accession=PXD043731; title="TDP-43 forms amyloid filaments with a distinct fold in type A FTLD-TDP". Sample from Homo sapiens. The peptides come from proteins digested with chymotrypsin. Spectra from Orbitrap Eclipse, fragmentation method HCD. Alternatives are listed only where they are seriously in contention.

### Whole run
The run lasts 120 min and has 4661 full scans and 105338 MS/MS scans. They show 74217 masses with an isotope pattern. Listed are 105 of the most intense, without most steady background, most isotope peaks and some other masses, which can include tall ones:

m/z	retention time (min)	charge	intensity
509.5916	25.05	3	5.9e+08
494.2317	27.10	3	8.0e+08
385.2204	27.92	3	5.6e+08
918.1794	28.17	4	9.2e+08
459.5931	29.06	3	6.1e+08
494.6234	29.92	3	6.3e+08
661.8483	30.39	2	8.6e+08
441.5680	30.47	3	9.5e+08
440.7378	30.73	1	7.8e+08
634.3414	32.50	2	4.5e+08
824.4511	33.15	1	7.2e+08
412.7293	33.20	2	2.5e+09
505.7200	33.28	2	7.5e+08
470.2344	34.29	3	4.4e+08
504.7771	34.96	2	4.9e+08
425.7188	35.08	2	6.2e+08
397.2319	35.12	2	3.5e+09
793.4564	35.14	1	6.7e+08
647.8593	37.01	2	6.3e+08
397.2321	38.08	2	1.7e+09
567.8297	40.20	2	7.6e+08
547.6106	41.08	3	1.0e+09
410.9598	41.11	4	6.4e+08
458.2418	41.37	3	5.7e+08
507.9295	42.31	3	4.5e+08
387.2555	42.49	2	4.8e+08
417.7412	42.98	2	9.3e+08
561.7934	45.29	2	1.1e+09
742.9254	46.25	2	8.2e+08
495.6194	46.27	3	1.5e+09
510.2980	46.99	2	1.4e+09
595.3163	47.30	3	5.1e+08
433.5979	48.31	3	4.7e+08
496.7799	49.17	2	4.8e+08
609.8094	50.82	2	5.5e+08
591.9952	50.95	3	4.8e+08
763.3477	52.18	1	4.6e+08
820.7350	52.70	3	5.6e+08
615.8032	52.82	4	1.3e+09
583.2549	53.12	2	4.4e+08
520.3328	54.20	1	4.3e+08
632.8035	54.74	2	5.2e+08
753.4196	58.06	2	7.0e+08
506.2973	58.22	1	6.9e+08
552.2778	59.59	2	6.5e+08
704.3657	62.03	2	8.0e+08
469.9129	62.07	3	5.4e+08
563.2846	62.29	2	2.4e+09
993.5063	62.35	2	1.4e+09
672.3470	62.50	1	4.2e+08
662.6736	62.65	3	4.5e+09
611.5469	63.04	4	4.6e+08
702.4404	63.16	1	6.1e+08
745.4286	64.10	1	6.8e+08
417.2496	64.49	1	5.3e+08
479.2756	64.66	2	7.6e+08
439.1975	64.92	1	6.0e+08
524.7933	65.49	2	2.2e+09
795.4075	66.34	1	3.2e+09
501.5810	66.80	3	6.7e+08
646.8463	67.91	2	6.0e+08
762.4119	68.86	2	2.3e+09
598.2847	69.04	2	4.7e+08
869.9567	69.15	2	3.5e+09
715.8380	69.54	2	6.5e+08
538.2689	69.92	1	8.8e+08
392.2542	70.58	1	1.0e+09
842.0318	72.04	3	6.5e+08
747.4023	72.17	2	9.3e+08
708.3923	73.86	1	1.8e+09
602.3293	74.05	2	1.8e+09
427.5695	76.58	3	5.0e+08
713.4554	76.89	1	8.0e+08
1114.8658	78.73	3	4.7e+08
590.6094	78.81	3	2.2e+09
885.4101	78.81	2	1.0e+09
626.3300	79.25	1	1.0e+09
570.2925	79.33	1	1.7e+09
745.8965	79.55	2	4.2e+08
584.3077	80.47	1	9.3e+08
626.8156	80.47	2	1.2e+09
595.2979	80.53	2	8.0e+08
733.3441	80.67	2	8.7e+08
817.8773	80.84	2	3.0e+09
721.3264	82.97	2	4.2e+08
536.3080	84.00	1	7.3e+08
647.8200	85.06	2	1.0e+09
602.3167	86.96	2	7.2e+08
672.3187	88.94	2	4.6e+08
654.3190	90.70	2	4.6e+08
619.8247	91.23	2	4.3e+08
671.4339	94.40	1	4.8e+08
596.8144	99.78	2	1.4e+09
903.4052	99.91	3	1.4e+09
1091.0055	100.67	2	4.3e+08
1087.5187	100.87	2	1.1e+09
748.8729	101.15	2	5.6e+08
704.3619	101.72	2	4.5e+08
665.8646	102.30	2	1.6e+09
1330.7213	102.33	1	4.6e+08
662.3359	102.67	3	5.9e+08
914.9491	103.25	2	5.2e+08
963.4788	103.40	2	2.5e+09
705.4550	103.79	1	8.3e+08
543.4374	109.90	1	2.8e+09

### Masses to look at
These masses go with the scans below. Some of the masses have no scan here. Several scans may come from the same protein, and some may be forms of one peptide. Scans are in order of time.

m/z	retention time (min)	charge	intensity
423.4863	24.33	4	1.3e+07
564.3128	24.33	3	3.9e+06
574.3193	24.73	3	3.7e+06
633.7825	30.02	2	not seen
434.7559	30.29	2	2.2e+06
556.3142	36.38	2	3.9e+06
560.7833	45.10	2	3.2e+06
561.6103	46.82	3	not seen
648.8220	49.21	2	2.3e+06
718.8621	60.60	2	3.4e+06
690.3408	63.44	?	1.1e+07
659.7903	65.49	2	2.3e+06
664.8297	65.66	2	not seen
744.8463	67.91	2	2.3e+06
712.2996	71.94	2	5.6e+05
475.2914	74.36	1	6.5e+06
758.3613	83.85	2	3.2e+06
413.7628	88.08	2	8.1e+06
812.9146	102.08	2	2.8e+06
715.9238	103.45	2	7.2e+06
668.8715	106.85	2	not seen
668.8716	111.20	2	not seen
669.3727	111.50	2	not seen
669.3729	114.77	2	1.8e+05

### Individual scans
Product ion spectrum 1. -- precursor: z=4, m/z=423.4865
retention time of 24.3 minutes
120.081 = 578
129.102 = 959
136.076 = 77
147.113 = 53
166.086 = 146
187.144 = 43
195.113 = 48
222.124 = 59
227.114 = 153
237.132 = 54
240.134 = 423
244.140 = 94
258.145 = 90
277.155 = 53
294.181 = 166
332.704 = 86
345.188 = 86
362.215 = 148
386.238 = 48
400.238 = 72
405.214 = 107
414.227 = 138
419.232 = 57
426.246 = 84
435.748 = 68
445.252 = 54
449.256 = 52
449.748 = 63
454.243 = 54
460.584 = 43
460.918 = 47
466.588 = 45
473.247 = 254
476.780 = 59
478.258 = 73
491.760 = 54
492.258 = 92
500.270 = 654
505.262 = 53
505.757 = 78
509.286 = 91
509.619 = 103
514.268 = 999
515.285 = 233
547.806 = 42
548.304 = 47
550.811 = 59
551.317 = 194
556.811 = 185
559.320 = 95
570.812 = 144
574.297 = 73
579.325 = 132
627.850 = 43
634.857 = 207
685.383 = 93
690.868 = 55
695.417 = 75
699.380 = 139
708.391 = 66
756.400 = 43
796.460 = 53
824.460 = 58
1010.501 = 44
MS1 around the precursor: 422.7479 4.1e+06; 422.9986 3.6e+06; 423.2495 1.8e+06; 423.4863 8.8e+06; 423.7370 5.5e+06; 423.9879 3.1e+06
Fragment ions:
mz,ion
166.086,y1 +F
294.181,y2 +K
551.317,y4 +KE
332.704,y5^2 +L
559.320,y9^2
244.140,b2 +SR
345.188,b3 +T
473.247,b4 +Q
574.297,b5 +T
414.227,b7^2 +PR
449.748,b8^2 +A
514.268,b9^2 +E
570.812,b10^2 +L
634.857,b11^2 +K
699.380,b12^2 +E
466.588,b12^3
509.286,b13^3 +K
277.155,y2-NH3
405.214,y3-H2O
550.811,y9-NH3^2
227.114,b2-NH3
1010.501,b9-NH3
505.262,b9-H2O^2
505.757,b9-NH3^2
690.868,b12-NH3^2
445.252,a4
419.232,p-NH3^4
240.134,int(KE-H2O)
258.145,int(KE)
386.238,int(KEK)
426.246,int(TPRA)
454.243,int(PRAE)
500.270,int(ELKE)
695.417,int(PRAELK)
120.081,immonium F
509.619,b13^3+i
Peptide: SRTQTPRAELKEKF
How sure: 99%
From: Prostaglandin-H2 D-isomerase (PTGDS, P41222)

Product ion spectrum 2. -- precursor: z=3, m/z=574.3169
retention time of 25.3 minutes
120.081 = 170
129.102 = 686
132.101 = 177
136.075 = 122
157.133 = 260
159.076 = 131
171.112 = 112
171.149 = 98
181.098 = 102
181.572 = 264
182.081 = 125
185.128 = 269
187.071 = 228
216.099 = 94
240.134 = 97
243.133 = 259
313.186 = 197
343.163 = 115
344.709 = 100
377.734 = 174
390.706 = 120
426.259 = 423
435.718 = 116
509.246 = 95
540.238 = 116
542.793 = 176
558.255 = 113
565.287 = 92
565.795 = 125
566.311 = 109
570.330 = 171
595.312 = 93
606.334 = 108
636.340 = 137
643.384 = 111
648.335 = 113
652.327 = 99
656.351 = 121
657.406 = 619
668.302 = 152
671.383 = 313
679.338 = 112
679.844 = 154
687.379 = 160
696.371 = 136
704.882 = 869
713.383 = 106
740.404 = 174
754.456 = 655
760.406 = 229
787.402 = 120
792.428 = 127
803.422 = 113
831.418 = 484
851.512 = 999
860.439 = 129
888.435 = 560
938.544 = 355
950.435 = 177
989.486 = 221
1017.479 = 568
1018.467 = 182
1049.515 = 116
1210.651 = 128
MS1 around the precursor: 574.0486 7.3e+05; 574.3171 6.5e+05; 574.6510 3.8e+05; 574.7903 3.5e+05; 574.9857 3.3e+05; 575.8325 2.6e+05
Fragment ions:
mz,ion
132.101,y1 +L
657.406,y6
754.456,y7 +P
377.734,y7^2
851.512,y8 +P
426.259,y8^2
938.544,y9 +S
1210.651,y12 +GSQ
656.351,y13^2 +T
704.882,y14^2 +P
185.128,b2 +LA
313.186,b3 +Q
696.371,y14-NH3^2
760.406,y15-NH3^2
157.133,a2
343.163,int(PTGS)
558.255,int(PTGSQS)
Peptide: LAQPTGSQSPPPGSKRL
How sure: 99%
From: FAST kinase domain-containing protein 4 (TBRG4, Q969Z0)

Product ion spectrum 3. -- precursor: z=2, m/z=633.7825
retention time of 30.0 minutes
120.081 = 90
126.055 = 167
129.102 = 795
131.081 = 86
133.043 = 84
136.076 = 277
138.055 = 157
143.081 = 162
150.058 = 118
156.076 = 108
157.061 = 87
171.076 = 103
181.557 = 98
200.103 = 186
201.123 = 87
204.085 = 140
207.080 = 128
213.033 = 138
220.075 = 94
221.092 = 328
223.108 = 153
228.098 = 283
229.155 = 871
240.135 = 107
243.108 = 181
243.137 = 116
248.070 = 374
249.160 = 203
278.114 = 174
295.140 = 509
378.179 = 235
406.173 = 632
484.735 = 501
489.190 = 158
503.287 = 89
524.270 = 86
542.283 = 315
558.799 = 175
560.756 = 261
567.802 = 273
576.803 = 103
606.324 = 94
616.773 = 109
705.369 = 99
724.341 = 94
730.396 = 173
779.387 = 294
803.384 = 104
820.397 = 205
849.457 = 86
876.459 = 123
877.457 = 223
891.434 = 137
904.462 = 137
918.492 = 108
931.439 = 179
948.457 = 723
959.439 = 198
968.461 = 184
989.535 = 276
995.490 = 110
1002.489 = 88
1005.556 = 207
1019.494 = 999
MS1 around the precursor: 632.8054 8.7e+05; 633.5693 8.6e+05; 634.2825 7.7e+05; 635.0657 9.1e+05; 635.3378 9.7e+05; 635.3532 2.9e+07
Fragment ions:
mz,ion
150.058,y1 +M
207.080,y2 +G
705.369,y6
820.397,y7 +D
891.434,y8 +A
948.457,y9 +G
1019.494,y10 +A
248.070,b2 +SC[+57.0215]
959.439,b9
931.439,y9-NH3
220.075,a2
200.103,int(AGA)
133.043,immonium C(cam)
Peptide: SC[+57.0215]AGADRLQTGM
How sure: 99%
From: Ribosomal protein uL16-like (RPL10L, Q96L21) (or a close relative)

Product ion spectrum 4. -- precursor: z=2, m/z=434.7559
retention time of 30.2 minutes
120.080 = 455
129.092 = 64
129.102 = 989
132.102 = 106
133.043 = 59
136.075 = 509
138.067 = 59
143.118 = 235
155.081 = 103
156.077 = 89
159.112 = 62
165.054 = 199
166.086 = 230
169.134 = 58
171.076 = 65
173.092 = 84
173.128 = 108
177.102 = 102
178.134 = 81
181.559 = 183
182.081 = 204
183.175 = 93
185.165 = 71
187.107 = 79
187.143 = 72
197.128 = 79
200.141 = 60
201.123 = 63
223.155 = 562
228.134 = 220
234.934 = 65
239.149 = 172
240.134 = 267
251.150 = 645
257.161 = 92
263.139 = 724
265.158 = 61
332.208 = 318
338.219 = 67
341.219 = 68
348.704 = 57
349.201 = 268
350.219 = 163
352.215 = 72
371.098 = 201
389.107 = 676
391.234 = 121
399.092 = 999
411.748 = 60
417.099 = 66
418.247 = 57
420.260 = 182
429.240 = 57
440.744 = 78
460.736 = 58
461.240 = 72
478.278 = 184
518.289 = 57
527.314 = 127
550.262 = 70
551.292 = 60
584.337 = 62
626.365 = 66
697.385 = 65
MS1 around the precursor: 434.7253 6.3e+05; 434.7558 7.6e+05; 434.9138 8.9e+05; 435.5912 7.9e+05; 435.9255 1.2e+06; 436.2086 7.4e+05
Fragment ions:
mz,ion
166.086,y1 +F
263.139,y2 +P
391.234,y3 +K
251.150,b2 +HL
350.219,b3 +V
478.278,b4 +Q
352.215,b6^2 +KP
332.208,b3-H2O
223.155,a2
341.219,int(LVQ)
120.080,immonium F
Peptide: HLVQKPF
How sure: 95%
From: FAST kinase domain-containing protein 4 (TBRG4, Q969Z0)

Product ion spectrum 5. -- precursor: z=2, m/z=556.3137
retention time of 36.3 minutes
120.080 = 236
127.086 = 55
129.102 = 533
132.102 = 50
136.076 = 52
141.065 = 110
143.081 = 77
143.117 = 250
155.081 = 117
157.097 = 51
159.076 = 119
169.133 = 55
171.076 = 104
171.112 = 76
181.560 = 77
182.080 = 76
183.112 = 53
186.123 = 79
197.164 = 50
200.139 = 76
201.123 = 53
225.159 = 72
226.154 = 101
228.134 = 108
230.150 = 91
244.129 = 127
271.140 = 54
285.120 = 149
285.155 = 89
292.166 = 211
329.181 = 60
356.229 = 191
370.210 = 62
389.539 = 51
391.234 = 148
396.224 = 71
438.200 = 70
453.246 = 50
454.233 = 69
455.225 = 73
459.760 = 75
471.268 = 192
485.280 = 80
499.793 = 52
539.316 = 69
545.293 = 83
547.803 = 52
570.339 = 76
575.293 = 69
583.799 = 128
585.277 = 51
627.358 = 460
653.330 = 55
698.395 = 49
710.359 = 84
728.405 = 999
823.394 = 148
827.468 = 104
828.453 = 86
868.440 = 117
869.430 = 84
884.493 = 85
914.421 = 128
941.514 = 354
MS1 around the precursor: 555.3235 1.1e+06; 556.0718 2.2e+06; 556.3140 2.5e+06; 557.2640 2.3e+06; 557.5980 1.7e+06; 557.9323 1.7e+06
Fragment ions:
mz,ion
244.129,y2 +PQ
471.268,y4 +AR
570.339,y5 +V
627.358,y6 +G
728.405,y7 +T
827.468,y8 +V
884.493,y9 +G
941.514,y10 +G
171.112,b2 +GL
228.134,b3 +G
285.155,b4 +G
143.117,a2
200.139,a3
547.803,p-NH3^2
129.102,int(GV-CO)
141.065,int(TG-H2O)
157.097,int(GV)
159.076,int(TG)
183.112,int(VT-H2O)
201.123,int(VT)
329.181,int(TGVA)
Peptide: GLGGVTGVARPQ
How sure: 99%
From: BAI1-associated protein 3 (BAIAP3, O94812)

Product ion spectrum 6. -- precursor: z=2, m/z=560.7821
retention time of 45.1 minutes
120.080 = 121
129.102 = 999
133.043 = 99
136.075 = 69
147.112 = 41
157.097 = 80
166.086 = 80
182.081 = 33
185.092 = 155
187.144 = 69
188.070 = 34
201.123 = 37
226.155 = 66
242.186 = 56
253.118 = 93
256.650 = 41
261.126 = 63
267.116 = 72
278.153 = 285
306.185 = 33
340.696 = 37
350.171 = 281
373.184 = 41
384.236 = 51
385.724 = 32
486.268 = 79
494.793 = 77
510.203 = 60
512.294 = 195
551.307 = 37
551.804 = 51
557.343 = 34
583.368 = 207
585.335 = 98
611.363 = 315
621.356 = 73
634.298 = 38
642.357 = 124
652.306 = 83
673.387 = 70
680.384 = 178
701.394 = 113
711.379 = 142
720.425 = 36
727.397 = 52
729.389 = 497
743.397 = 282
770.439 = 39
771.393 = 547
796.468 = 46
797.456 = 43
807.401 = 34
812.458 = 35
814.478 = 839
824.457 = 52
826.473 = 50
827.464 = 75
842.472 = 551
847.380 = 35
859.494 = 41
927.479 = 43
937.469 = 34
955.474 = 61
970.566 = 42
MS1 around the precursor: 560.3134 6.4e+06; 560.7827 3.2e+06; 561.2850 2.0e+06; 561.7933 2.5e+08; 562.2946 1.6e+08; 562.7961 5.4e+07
Fragment ions:
mz,ion
166.086,y1 +F
253.118,y2 +S
350.171,y3 +P
510.203,y4 +C[+57.0215]
384.236,b3 +RQV
512.294,b4 +Q
256.650,b4^2
611.363,b5 +V
306.185,b5^2
771.393,b6 +C[+57.0215]
955.474,b8 +PS
937.469,b8-H2O
583.368,a5
743.397,a6
927.479,a8
120.080,immonium F
133.043,immonium C(cam)
Peptide: RQVQVC[+57.0215]PSF
How sure: 99%
From: BAI1-associated protein 3 (BAIAP3, O94812)

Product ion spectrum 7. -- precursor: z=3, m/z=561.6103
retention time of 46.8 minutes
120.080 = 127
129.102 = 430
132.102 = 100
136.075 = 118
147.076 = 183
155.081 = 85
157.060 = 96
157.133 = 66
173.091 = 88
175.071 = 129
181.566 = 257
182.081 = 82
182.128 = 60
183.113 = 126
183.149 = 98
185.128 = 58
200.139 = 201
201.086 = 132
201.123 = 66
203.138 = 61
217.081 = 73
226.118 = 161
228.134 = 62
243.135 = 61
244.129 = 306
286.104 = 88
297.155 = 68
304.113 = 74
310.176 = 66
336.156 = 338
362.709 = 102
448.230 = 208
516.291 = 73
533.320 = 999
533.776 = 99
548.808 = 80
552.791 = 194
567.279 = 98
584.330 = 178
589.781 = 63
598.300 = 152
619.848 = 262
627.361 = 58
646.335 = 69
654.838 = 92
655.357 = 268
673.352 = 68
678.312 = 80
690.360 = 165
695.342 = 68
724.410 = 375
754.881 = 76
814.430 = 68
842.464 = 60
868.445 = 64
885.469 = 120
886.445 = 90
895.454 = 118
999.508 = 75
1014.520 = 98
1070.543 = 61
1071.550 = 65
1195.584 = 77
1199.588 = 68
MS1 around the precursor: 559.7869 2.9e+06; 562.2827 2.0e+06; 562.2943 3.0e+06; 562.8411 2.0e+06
Fragment ions:
mz,ion
182.081,y1 +Y
310.176,y2 +K
533.776,y9^2
1195.584,y10 +E
598.300,y10^2
654.838,y11^2 +L
690.360,y12^2 +A
754.881,y13^2 +E
175.071,b2 +SS
304.113,b3 +E
589.781,y10-NH3^2
646.335,y11-NH3^2
157.060,b2-H2O
286.104,b3-H2O
147.076,a2
136.075,immonium Y
Peptide: SSEALEAARIC[+57.0215]ANKY
How sure: 99%
From: Ribosomal protein uL16-like (RPL10L, Q96L21) (or a close relative)

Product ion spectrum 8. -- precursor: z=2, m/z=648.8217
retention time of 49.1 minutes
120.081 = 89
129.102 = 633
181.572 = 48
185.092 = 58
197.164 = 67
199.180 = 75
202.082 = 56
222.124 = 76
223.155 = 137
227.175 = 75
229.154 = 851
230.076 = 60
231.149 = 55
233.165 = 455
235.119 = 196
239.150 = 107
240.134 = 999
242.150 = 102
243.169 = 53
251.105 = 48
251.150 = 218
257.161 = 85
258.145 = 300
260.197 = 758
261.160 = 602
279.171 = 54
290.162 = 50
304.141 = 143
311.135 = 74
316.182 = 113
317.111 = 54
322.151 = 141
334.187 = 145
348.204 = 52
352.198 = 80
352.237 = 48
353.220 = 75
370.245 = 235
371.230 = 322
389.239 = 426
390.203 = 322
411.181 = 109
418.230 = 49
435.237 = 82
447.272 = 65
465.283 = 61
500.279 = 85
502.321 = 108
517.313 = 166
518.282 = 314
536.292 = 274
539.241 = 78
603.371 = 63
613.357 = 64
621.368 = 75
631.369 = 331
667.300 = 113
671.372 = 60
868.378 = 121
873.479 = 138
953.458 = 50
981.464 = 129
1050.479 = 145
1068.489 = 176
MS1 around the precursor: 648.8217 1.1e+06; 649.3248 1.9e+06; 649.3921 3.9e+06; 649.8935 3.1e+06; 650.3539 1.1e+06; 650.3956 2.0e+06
Fragment ions:
mz,ion
229.154,y2 +PL
316.182,y3 +S
411.181,b3 +C[+57.0215]LH
539.241,b5 +GA
667.300,b6 +Q
868.378,b8 +SN
981.464,b9 +L
1068.489,b10 +S
1050.479,b10-H2O
953.458,a9
Peptide: C[+57.0215]LHGAQSNLSPL
How sure: 99%
From: BAI1-associated protein 3 (BAIAP3, O94812)

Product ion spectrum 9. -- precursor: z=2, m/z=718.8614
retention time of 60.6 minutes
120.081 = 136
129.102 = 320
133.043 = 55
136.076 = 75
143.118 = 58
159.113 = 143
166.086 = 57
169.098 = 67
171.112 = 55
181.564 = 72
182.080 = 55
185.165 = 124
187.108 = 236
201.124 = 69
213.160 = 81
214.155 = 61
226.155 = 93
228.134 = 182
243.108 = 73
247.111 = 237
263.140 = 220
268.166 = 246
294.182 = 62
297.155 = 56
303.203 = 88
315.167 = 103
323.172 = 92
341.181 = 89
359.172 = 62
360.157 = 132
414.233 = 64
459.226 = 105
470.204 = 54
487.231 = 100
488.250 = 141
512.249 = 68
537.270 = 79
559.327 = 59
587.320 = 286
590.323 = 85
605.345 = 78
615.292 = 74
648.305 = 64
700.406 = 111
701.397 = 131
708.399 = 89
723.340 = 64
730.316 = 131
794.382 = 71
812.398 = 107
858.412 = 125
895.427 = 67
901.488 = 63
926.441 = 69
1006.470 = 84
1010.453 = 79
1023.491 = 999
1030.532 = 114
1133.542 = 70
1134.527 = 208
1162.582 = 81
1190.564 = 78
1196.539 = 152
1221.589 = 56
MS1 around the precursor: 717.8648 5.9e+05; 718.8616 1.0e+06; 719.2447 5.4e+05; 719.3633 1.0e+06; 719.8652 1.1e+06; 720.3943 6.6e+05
Fragment ions:
mz,ion
166.086,y1 +F
294.182,y2 +K
537.270,y4 +QD
812.398,y6 +FQ
926.441,y7 +N
1023.491,y8 +P
512.249,y8^2
187.108,b2 +VS
414.233,b4 +VQ
648.305,y5-NH3
794.382,y6-H2O
1006.470,y8-NH3
1133.542,y9-H2O
1134.527,y9-NH3
169.098,b2-H2O
268.166,b3-H2O
159.113,a2
297.155,int(SVQ-H2O)
315.167,int(SVQ)
359.172,int(PNF)
487.231,int(QPNF)
615.292,int(PNFQQ)
730.316,int(PNFQQD)
120.081,immonium F
Peptide: VSVQPNFQQDKF
How sure: 99%
From: Prostaglandin-H2 D-isomerase (PTGDS, P41222)

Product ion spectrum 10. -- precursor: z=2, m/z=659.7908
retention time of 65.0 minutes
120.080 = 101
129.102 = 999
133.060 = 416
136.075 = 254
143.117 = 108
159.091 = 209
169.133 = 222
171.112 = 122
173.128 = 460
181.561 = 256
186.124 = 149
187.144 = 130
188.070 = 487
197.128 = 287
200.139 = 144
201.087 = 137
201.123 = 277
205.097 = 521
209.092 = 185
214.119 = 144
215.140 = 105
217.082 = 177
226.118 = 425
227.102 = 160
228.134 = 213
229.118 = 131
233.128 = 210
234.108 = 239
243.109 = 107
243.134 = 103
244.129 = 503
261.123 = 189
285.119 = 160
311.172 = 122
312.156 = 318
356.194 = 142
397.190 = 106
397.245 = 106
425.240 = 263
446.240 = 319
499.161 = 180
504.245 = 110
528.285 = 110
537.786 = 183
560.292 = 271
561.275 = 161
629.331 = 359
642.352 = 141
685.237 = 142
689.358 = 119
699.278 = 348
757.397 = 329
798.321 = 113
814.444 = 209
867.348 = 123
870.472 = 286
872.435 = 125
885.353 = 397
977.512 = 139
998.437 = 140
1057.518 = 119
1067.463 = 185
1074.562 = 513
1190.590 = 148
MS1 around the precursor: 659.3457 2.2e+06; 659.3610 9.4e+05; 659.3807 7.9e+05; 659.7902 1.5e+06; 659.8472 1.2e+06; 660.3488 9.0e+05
Fragment ions:
mz,ion
133.060,y1 +N
234.108,y2 +T
201.123,b2 +TV
699.278,b6
885.353,b7 +W
998.437,b8 +L
217.082,y2-NH3
867.348,b7-H2O
1067.463,b9-H2O
173.128,a2
499.161,int(MDHD)
159.091,immonium W
Peptide: TVMDHDWLSTN
How sure: 98%
From: BAI1-associated protein 3 (BAIAP3, O94812)

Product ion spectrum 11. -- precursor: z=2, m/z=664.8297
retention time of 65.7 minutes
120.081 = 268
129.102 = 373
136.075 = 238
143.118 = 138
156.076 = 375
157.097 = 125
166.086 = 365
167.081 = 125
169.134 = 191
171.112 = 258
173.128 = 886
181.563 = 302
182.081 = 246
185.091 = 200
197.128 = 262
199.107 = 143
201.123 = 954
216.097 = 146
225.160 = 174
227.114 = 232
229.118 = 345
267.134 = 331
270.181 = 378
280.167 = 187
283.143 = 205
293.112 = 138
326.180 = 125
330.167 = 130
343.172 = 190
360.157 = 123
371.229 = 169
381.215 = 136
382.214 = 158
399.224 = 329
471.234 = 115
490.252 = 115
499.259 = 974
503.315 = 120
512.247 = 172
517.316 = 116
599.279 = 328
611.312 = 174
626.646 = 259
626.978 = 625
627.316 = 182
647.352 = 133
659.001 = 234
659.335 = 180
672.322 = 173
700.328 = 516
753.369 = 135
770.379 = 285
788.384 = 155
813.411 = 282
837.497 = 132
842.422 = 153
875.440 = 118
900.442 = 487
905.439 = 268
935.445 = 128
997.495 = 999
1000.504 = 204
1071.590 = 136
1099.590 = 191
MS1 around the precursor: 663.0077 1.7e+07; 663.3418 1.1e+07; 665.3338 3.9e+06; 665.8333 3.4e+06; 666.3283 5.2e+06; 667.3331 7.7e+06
Fragment ions:
mz,ion
156.076,y1 +H
227.114,y2 +A
326.180,y3 +V
512.247,y5 +GE
599.279,y6 +S
700.328,y7 +T
813.411,y8 +L
900.442,y9 +S
997.495,y10 +P
201.123,b2 +SL
490.252,y10-H2O^2
173.128,a2
399.224,int(PSLT)
Peptide: SLMPSLTSGEVAH
How sure: 99%
From: FAST kinase domain-containing protein 4 (TBRG4, Q969Z0)

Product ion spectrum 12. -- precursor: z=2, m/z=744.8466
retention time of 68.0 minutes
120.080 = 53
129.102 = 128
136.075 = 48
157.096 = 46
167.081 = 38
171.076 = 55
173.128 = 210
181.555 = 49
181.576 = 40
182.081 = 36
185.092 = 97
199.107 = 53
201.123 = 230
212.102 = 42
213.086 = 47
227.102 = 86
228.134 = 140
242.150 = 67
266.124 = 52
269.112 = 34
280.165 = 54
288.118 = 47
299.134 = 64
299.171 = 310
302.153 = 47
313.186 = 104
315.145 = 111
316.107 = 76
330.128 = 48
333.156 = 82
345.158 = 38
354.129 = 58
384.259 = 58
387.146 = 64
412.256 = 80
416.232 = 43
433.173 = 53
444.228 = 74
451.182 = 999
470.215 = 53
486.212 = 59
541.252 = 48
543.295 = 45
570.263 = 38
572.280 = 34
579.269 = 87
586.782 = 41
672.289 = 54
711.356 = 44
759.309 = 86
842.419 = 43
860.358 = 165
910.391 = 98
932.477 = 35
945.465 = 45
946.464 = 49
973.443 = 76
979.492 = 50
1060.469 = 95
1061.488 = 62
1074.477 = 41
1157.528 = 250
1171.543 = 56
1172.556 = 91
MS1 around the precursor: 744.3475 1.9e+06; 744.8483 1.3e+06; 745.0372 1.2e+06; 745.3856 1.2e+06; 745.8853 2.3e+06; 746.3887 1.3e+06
Compared with scan 11, this peptide measures about 160.03 Da heavier. Recurring here: scan 11's b2. Moved by the same mass: that scan's y1 to 316.107 (y2 here), y2 to 387.146 (y3 here), y3 to 486.212 (y4 here), y5 to 672.289 (y6 here), y6 to 759.309 (y7 here).
Fragment ions:
mz,ion
316.107,y2 +HC[+57.0215]
387.146,y3 +A
486.212,y4 +V
672.289,y6 +GE
759.309,y7 +S
860.358,y8 +T
973.443,y9 +L
1060.469,y10 +S
1157.528,y11 +P
579.269,y11^2
201.123,b2 +SL
570.263,y11-H2O^2
173.128,a2
Peptide: SLMPSLTSGEVAHC[+57.0215]
How sure: 99%
From: FAST kinase domain-containing protein 4 (TBRG4, Q969Z0)

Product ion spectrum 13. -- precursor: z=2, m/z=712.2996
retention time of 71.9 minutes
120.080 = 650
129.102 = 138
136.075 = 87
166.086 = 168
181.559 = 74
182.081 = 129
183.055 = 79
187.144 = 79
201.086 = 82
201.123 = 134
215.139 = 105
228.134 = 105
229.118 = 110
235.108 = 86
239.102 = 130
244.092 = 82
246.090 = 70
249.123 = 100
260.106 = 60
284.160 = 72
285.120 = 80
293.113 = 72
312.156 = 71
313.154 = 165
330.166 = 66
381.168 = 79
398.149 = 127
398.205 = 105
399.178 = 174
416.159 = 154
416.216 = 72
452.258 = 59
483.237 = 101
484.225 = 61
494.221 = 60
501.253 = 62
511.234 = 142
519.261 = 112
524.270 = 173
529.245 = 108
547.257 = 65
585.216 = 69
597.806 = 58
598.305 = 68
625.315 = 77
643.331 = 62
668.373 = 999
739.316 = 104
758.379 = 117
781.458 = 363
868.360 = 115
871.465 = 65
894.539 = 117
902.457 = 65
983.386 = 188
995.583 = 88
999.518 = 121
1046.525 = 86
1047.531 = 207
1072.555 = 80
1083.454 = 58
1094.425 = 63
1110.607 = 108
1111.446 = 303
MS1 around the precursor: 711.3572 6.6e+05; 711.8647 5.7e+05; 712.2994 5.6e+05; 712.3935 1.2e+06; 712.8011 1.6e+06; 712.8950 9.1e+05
Fragment ions:
mz,ion
166.086,y1 +F
313.154,y2 +F
399.178,b3 +NFH
739.316,b6 +PDQ
868.360,b7 +E
983.386,b8 +D
1111.446,b9 +Q
381.168,b3-H2O
1094.425,b9-NH3
1083.454,a9
585.216,int(PDQED)
120.080,immonium F
Peptide: NFHPDQEDQFF
How sure: 99%
From: FAST kinase domain-containing protein 4 (TBRG4, Q969Z0)

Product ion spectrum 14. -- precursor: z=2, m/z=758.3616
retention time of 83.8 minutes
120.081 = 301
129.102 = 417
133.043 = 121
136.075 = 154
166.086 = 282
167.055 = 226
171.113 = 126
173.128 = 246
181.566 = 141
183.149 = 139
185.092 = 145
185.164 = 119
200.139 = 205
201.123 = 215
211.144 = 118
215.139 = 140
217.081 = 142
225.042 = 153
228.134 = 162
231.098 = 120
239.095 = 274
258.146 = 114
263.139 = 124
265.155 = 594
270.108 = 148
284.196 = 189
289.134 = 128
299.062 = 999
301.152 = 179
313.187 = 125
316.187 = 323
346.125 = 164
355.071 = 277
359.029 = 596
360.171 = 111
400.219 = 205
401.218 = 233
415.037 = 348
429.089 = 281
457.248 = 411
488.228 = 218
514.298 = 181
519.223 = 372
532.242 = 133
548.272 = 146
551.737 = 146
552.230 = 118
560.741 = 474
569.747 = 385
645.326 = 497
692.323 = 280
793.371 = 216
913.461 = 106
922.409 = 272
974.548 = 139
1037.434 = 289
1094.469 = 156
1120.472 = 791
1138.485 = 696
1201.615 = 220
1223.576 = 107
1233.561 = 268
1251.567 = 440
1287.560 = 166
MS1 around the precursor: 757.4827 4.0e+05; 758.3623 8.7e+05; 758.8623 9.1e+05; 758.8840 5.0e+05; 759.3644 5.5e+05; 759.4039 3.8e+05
Fragment ions:
mz,ion
166.086,y1 +F
265.155,y2 +V
289.134,b2 +C[+57.0215]K
360.171,b3 +A
488.228,b4 +Q
692.323,b6 +GF
793.371,b7 +T
922.409,b8 +E
1037.434,b9 +D
519.223,b9^2
1138.485,b10 +T
569.747,b10^2
1251.567,b11 +I
1120.472,b10-H2O
560.741,b10-H2O^2
1233.561,b11-H2O
133.043,a1
1223.576,a11
346.125,int(TED)
120.081,immonium F
Peptide: C[+57.0215]KAQGFTEDTIVF
How sure: 99%
From: Prostaglandin-H2 D-isomerase (PTGDS, P41222)

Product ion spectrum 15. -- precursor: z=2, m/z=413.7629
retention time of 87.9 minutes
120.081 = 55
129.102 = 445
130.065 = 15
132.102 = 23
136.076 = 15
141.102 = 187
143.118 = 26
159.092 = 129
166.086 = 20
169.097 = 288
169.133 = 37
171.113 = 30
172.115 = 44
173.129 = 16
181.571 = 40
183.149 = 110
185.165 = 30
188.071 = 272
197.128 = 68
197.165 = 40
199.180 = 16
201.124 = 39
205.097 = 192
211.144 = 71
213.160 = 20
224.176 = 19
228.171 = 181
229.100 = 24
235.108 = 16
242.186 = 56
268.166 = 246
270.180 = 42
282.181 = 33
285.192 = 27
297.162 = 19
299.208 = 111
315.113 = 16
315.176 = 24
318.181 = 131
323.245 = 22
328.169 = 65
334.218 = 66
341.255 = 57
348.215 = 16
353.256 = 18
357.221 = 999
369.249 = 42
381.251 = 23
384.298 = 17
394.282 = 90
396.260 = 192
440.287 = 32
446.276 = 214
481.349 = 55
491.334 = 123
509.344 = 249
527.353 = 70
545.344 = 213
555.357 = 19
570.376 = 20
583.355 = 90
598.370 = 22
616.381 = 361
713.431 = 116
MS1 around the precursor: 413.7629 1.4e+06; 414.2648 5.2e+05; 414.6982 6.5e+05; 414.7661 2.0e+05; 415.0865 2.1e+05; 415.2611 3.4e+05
Fragment ions:
mz,ion
205.097,y1 +W
318.181,y2 +L
446.276,y3 +K
545.344,y4 +V
616.381,y5 +A
713.431,y6 +P
357.221,y6^2
211.144,b2 +LP
282.181,b3 +A
381.251,b4 +V
509.344,b5 +K
491.334,b5-H2O
183.149,a2
353.256,a4
481.349,a5
141.102,int(PA-CO)
143.118,int(AV-CO)
169.097,int(PA)
171.113,int(AV)
228.171,int(VK)
242.186,int(KL)
268.166,int(PAV)
299.208,int(AVK)
341.255,int(VKL)
396.260,int(PAVK)
159.092,immonium W
Peptide: LPAVKLW
How sure: 99%
From: BAI1-associated protein 3 (BAIAP3, O94812)

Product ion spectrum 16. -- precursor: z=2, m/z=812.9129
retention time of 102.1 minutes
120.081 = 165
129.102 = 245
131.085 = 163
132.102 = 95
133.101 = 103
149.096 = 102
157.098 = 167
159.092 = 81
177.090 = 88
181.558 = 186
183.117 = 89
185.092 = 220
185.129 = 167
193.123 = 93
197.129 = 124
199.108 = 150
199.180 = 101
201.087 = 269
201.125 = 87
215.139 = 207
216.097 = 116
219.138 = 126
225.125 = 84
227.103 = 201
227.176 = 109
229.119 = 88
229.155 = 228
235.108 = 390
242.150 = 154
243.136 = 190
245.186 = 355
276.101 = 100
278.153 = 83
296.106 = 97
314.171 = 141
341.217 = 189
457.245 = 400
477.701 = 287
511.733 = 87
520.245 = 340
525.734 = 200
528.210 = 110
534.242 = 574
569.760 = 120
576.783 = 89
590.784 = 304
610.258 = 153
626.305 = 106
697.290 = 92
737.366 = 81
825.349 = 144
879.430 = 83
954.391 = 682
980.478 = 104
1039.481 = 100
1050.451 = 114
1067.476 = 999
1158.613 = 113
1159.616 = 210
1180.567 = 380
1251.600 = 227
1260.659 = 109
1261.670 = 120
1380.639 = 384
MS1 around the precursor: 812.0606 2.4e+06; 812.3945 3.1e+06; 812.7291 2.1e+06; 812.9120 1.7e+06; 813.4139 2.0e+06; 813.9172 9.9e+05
Fragment ions:
mz,ion
132.102,y1 +L
245.186,y2 +L
216.097,b2 +SQ
610.258,b5 +EQH
697.290,b6 +S
825.349,b7 +Q
954.391,b8 +E
477.701,b8^2
1067.476,b9 +L
534.242,b9^2
1180.567,b10 +L
590.784,b10^2
1251.600,b11 +A
626.305,b11^2
1380.639,b12 +E
227.176,y2-H2O
1050.451,b9-NH3
525.734,b9-NH3^2
1039.481,a9
185.129,int(LA)
201.087,int(AE)
215.139,int(EL-CO)
225.125,int(EL-H2O)
243.136,int(EL)
314.171,int(LAE)
Peptide: SQEQHSQELLAELL
How sure: 99%
From: FAST kinase domain-containing protein 4 (TBRG4, Q969Z0)

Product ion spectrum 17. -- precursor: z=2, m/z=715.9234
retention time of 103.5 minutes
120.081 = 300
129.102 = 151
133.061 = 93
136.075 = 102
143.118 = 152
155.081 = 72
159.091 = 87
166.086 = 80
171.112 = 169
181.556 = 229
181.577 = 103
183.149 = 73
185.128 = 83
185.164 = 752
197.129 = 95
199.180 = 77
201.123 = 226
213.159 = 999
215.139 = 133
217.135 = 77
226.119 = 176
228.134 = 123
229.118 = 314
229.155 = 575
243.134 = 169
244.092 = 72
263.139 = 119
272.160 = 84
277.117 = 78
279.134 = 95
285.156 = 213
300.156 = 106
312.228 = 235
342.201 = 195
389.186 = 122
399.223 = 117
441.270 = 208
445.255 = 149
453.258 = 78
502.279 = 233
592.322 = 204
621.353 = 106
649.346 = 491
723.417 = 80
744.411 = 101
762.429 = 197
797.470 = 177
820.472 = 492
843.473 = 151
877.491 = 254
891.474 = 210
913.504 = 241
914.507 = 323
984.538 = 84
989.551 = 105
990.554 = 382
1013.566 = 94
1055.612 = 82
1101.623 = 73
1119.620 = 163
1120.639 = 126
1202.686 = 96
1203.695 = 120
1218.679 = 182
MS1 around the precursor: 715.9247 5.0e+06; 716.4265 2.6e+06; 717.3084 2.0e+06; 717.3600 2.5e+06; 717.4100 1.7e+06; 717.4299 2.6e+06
Fragment ions:
mz,ion
229.155,y2 +PL
723.417,y6
820.472,y7 +P
877.491,y8 +G
1119.620,y10 +EL
1218.679,y11 +V
213.159,b2 +VI
312.228,b3 +V
441.270,b4 +E
1055.612,b10
1202.686,b11 +F
1101.623,y10-H2O
185.164,a2
300.156,int(ELG)
342.201,int(IVE)
399.223,int(VELG)
445.255,int(PPHL)
592.322,int(PPHLF)
120.081,immonium F
1203.695,b11+i
Peptide: VIVELGPPHLFPL
How sure: 99%
From: BAI1-associated protein 3 (BAIAP3, O94812)

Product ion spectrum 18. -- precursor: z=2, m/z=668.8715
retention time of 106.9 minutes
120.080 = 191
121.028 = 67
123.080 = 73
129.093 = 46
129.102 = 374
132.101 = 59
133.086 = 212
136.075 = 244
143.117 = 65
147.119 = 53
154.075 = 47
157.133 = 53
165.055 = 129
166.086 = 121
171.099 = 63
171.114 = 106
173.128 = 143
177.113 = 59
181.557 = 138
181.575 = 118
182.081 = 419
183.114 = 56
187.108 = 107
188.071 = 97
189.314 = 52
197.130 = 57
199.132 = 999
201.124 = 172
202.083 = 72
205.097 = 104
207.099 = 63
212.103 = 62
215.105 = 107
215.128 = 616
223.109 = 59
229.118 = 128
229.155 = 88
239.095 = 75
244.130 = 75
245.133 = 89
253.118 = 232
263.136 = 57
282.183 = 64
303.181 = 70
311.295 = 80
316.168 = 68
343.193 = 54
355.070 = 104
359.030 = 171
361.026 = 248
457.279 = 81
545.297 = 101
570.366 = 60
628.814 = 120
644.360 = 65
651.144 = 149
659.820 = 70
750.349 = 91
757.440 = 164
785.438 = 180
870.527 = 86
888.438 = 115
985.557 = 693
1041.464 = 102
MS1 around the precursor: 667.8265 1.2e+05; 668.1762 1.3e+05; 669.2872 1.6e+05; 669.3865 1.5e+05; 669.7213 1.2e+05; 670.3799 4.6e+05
Fragment ions:
mz,ion
182.081,y1 +Y
253.118,y2 +A
201.124,b2 +SL
545.297,b5 +TKD
644.360,b6 +V
757.440,b7 +L
870.527,b8 +L
985.557,b9 +D
183.114,b2-H2O
173.128,a2
136.075,immonium Y
Peptide: SLTKDVLLDVAY
How sure: 99%
From: FAST kinase domain-containing protein 4 (TBRG4, Q969Z0)

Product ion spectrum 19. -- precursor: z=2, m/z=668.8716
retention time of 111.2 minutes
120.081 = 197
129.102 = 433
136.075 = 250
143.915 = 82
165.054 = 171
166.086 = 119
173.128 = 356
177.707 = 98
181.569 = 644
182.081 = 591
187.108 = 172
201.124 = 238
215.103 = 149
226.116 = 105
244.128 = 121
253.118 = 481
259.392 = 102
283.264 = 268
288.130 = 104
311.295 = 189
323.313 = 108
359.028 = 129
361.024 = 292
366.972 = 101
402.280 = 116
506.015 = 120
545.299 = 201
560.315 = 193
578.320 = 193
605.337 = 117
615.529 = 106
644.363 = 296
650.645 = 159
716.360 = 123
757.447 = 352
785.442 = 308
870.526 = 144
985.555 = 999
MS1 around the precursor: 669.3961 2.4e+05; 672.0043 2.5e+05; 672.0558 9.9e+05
Same precursor as scan 18, but 4 min later. Recurring here: scan 18's b2, b5, b6, b7, b8, b9, y1 and y2.
Fragment ions:
mz,ion
182.081,y1 +Y
253.118,y2 +A
201.124,b2 +SL
545.299,b5 +TKD
644.363,b6 +V
757.447,b7 +L
870.526,b8 +L
985.555,b9 +D
173.128,a2
187.108,int(DV-CO)
215.103,int(DV)
244.128,int(KD)
136.075,immonium Y
Peptide: SLTKDVLLDVAY
How sure: 99%
From: FAST kinase domain-containing protein 4 (TBRG4, Q969Z0)

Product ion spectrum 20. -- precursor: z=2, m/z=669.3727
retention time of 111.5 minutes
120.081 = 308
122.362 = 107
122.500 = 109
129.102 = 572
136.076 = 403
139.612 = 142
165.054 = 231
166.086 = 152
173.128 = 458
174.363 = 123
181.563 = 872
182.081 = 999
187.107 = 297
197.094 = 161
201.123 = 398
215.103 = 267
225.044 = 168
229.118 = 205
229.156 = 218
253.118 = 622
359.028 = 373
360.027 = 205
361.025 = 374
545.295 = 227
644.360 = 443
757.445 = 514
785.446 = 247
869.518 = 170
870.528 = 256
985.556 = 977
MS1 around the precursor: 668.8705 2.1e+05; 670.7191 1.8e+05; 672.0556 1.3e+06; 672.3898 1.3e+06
Fragment ions:
mz,ion
182.081,y1 +Y
253.118,y2 +A
201.123,b2 +SL
545.295,b5 +TKD
644.360,b6 +V
757.445,b7 +L
870.528,b8 +L
985.556,b9 +D
173.128,a2
187.107,int(DV-CO)
215.103,int(DV)
229.118,int(LD)
136.076,immonium Y
Peptide: SLTKDVLLDVAY as its M+1 isotope
How sure: 99%
From: FAST kinase domain-containing protein 4 (TBRG4, Q969Z0)

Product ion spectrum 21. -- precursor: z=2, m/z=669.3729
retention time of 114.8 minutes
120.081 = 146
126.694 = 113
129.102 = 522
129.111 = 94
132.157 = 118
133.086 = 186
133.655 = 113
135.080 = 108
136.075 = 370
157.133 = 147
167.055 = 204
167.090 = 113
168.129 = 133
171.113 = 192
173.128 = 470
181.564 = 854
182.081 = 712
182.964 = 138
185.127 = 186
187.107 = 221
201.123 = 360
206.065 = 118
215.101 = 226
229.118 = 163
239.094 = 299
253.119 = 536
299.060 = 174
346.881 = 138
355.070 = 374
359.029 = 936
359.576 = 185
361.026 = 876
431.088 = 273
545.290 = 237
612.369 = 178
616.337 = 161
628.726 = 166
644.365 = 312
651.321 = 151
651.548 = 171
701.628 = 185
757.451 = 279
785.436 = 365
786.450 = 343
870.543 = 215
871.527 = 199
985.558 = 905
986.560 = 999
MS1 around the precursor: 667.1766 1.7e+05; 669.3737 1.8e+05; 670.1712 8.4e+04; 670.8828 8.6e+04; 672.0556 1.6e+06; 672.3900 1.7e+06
Fragment ions:
mz,ion
182.081,y1 +Y
253.119,y2 +A
201.123,b2 +SL
545.290,b5 +TKD
644.365,b6 +V
757.451,b7 +L
870.543,b8 +L
985.558,b9 +D
173.128,a2
136.075,immonium Y
986.560,b9+i
Peptide: SLTKDVLLDVAY as its M+1 isotope
How sure: 99%
From: FAST kinase domain-containing protein 4 (TBRG4, Q969Z0)

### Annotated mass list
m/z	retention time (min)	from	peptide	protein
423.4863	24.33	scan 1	SRTQTPRAELKEKF	PTGDS
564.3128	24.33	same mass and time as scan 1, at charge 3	SRTQTPRAELKEKF	PTGDS
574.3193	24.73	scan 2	LAQPTGSQSPPPGSKRL	TBRG4
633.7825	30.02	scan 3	SC[+57.0215]AGADRLQTGM	RPL10L (or a close relative)
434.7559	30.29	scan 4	HLVQKPF	TBRG4
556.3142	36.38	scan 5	GLGGVTGVARPQ	BAIAP3
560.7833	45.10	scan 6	RQVQVC[+57.0215]PSF	BAIAP3
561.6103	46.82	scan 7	SSEALEAARIC[+57.0215]ANKY	RPL10L (or a close relative)
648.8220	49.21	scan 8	C[+57.0215]LHGAQSNLSPL	BAIAP3
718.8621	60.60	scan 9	VSVQPNFQQDKF	PTGDS
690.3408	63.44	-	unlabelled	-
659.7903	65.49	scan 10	TVMDHDWLSTN	BAIAP3
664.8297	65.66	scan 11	SLMPSLTSGEVAH	TBRG4
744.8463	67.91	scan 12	SLMPSLTSGEVAHC[+57.0215]	TBRG4
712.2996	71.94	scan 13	NFHPDQEDQFF	TBRG4
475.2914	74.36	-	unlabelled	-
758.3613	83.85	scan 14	C[+57.0215]KAQGFTEDTIVF	PTGDS
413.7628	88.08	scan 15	LPAVKLW	BAIAP3
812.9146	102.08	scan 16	SQEQHSQELLAELL	TBRG4
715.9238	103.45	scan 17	VIVELGPPHLFPL	BAIAP3
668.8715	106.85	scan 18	SLTKDVLLDVAY	TBRG4
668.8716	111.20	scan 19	SLTKDVLLDVAY	TBRG4
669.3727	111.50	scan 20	SLTKDVLLDVAY as its M+1 isotope	TBRG4
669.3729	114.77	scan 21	SLTKDVLLDVAY as its M+1 isotope	TBRG4

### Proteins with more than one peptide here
- Scans 1, 9 and 14: 3 peptides of Prostaglandin-H2 D-isomerase (PTGDS, P41222). These scans cover residues 28-39, 150-163 and 167-179 of its 190 residues.
- Scans 2, 4, 11, 12, 13, 16, 18, 19, 20 and 21: 7 peptides of FAST kinase domain-containing protein 4 (TBRG4, Q969Z0). These scans cover residues 195-208, 282-300, 322-335, 380-390 and 545-561 of its 631 residues.
- Scans 3 and 7: 2 peptides of Ribosomal protein uL16-like (RPL10L, Q96L21). These scans cover residues 61-75 and 104-115 of its 214 residues. Each could also come from a close relative.
- Scans 5, 6, 8, 10, 15 and 17: 6 peptides of BAI1-associated protein 3 (BAIAP3, O94812). These scans cover residues 48-56, 441-452, 697-703, 1050-1062, 1102-1112 and 1121-1132 of its 1187 residues.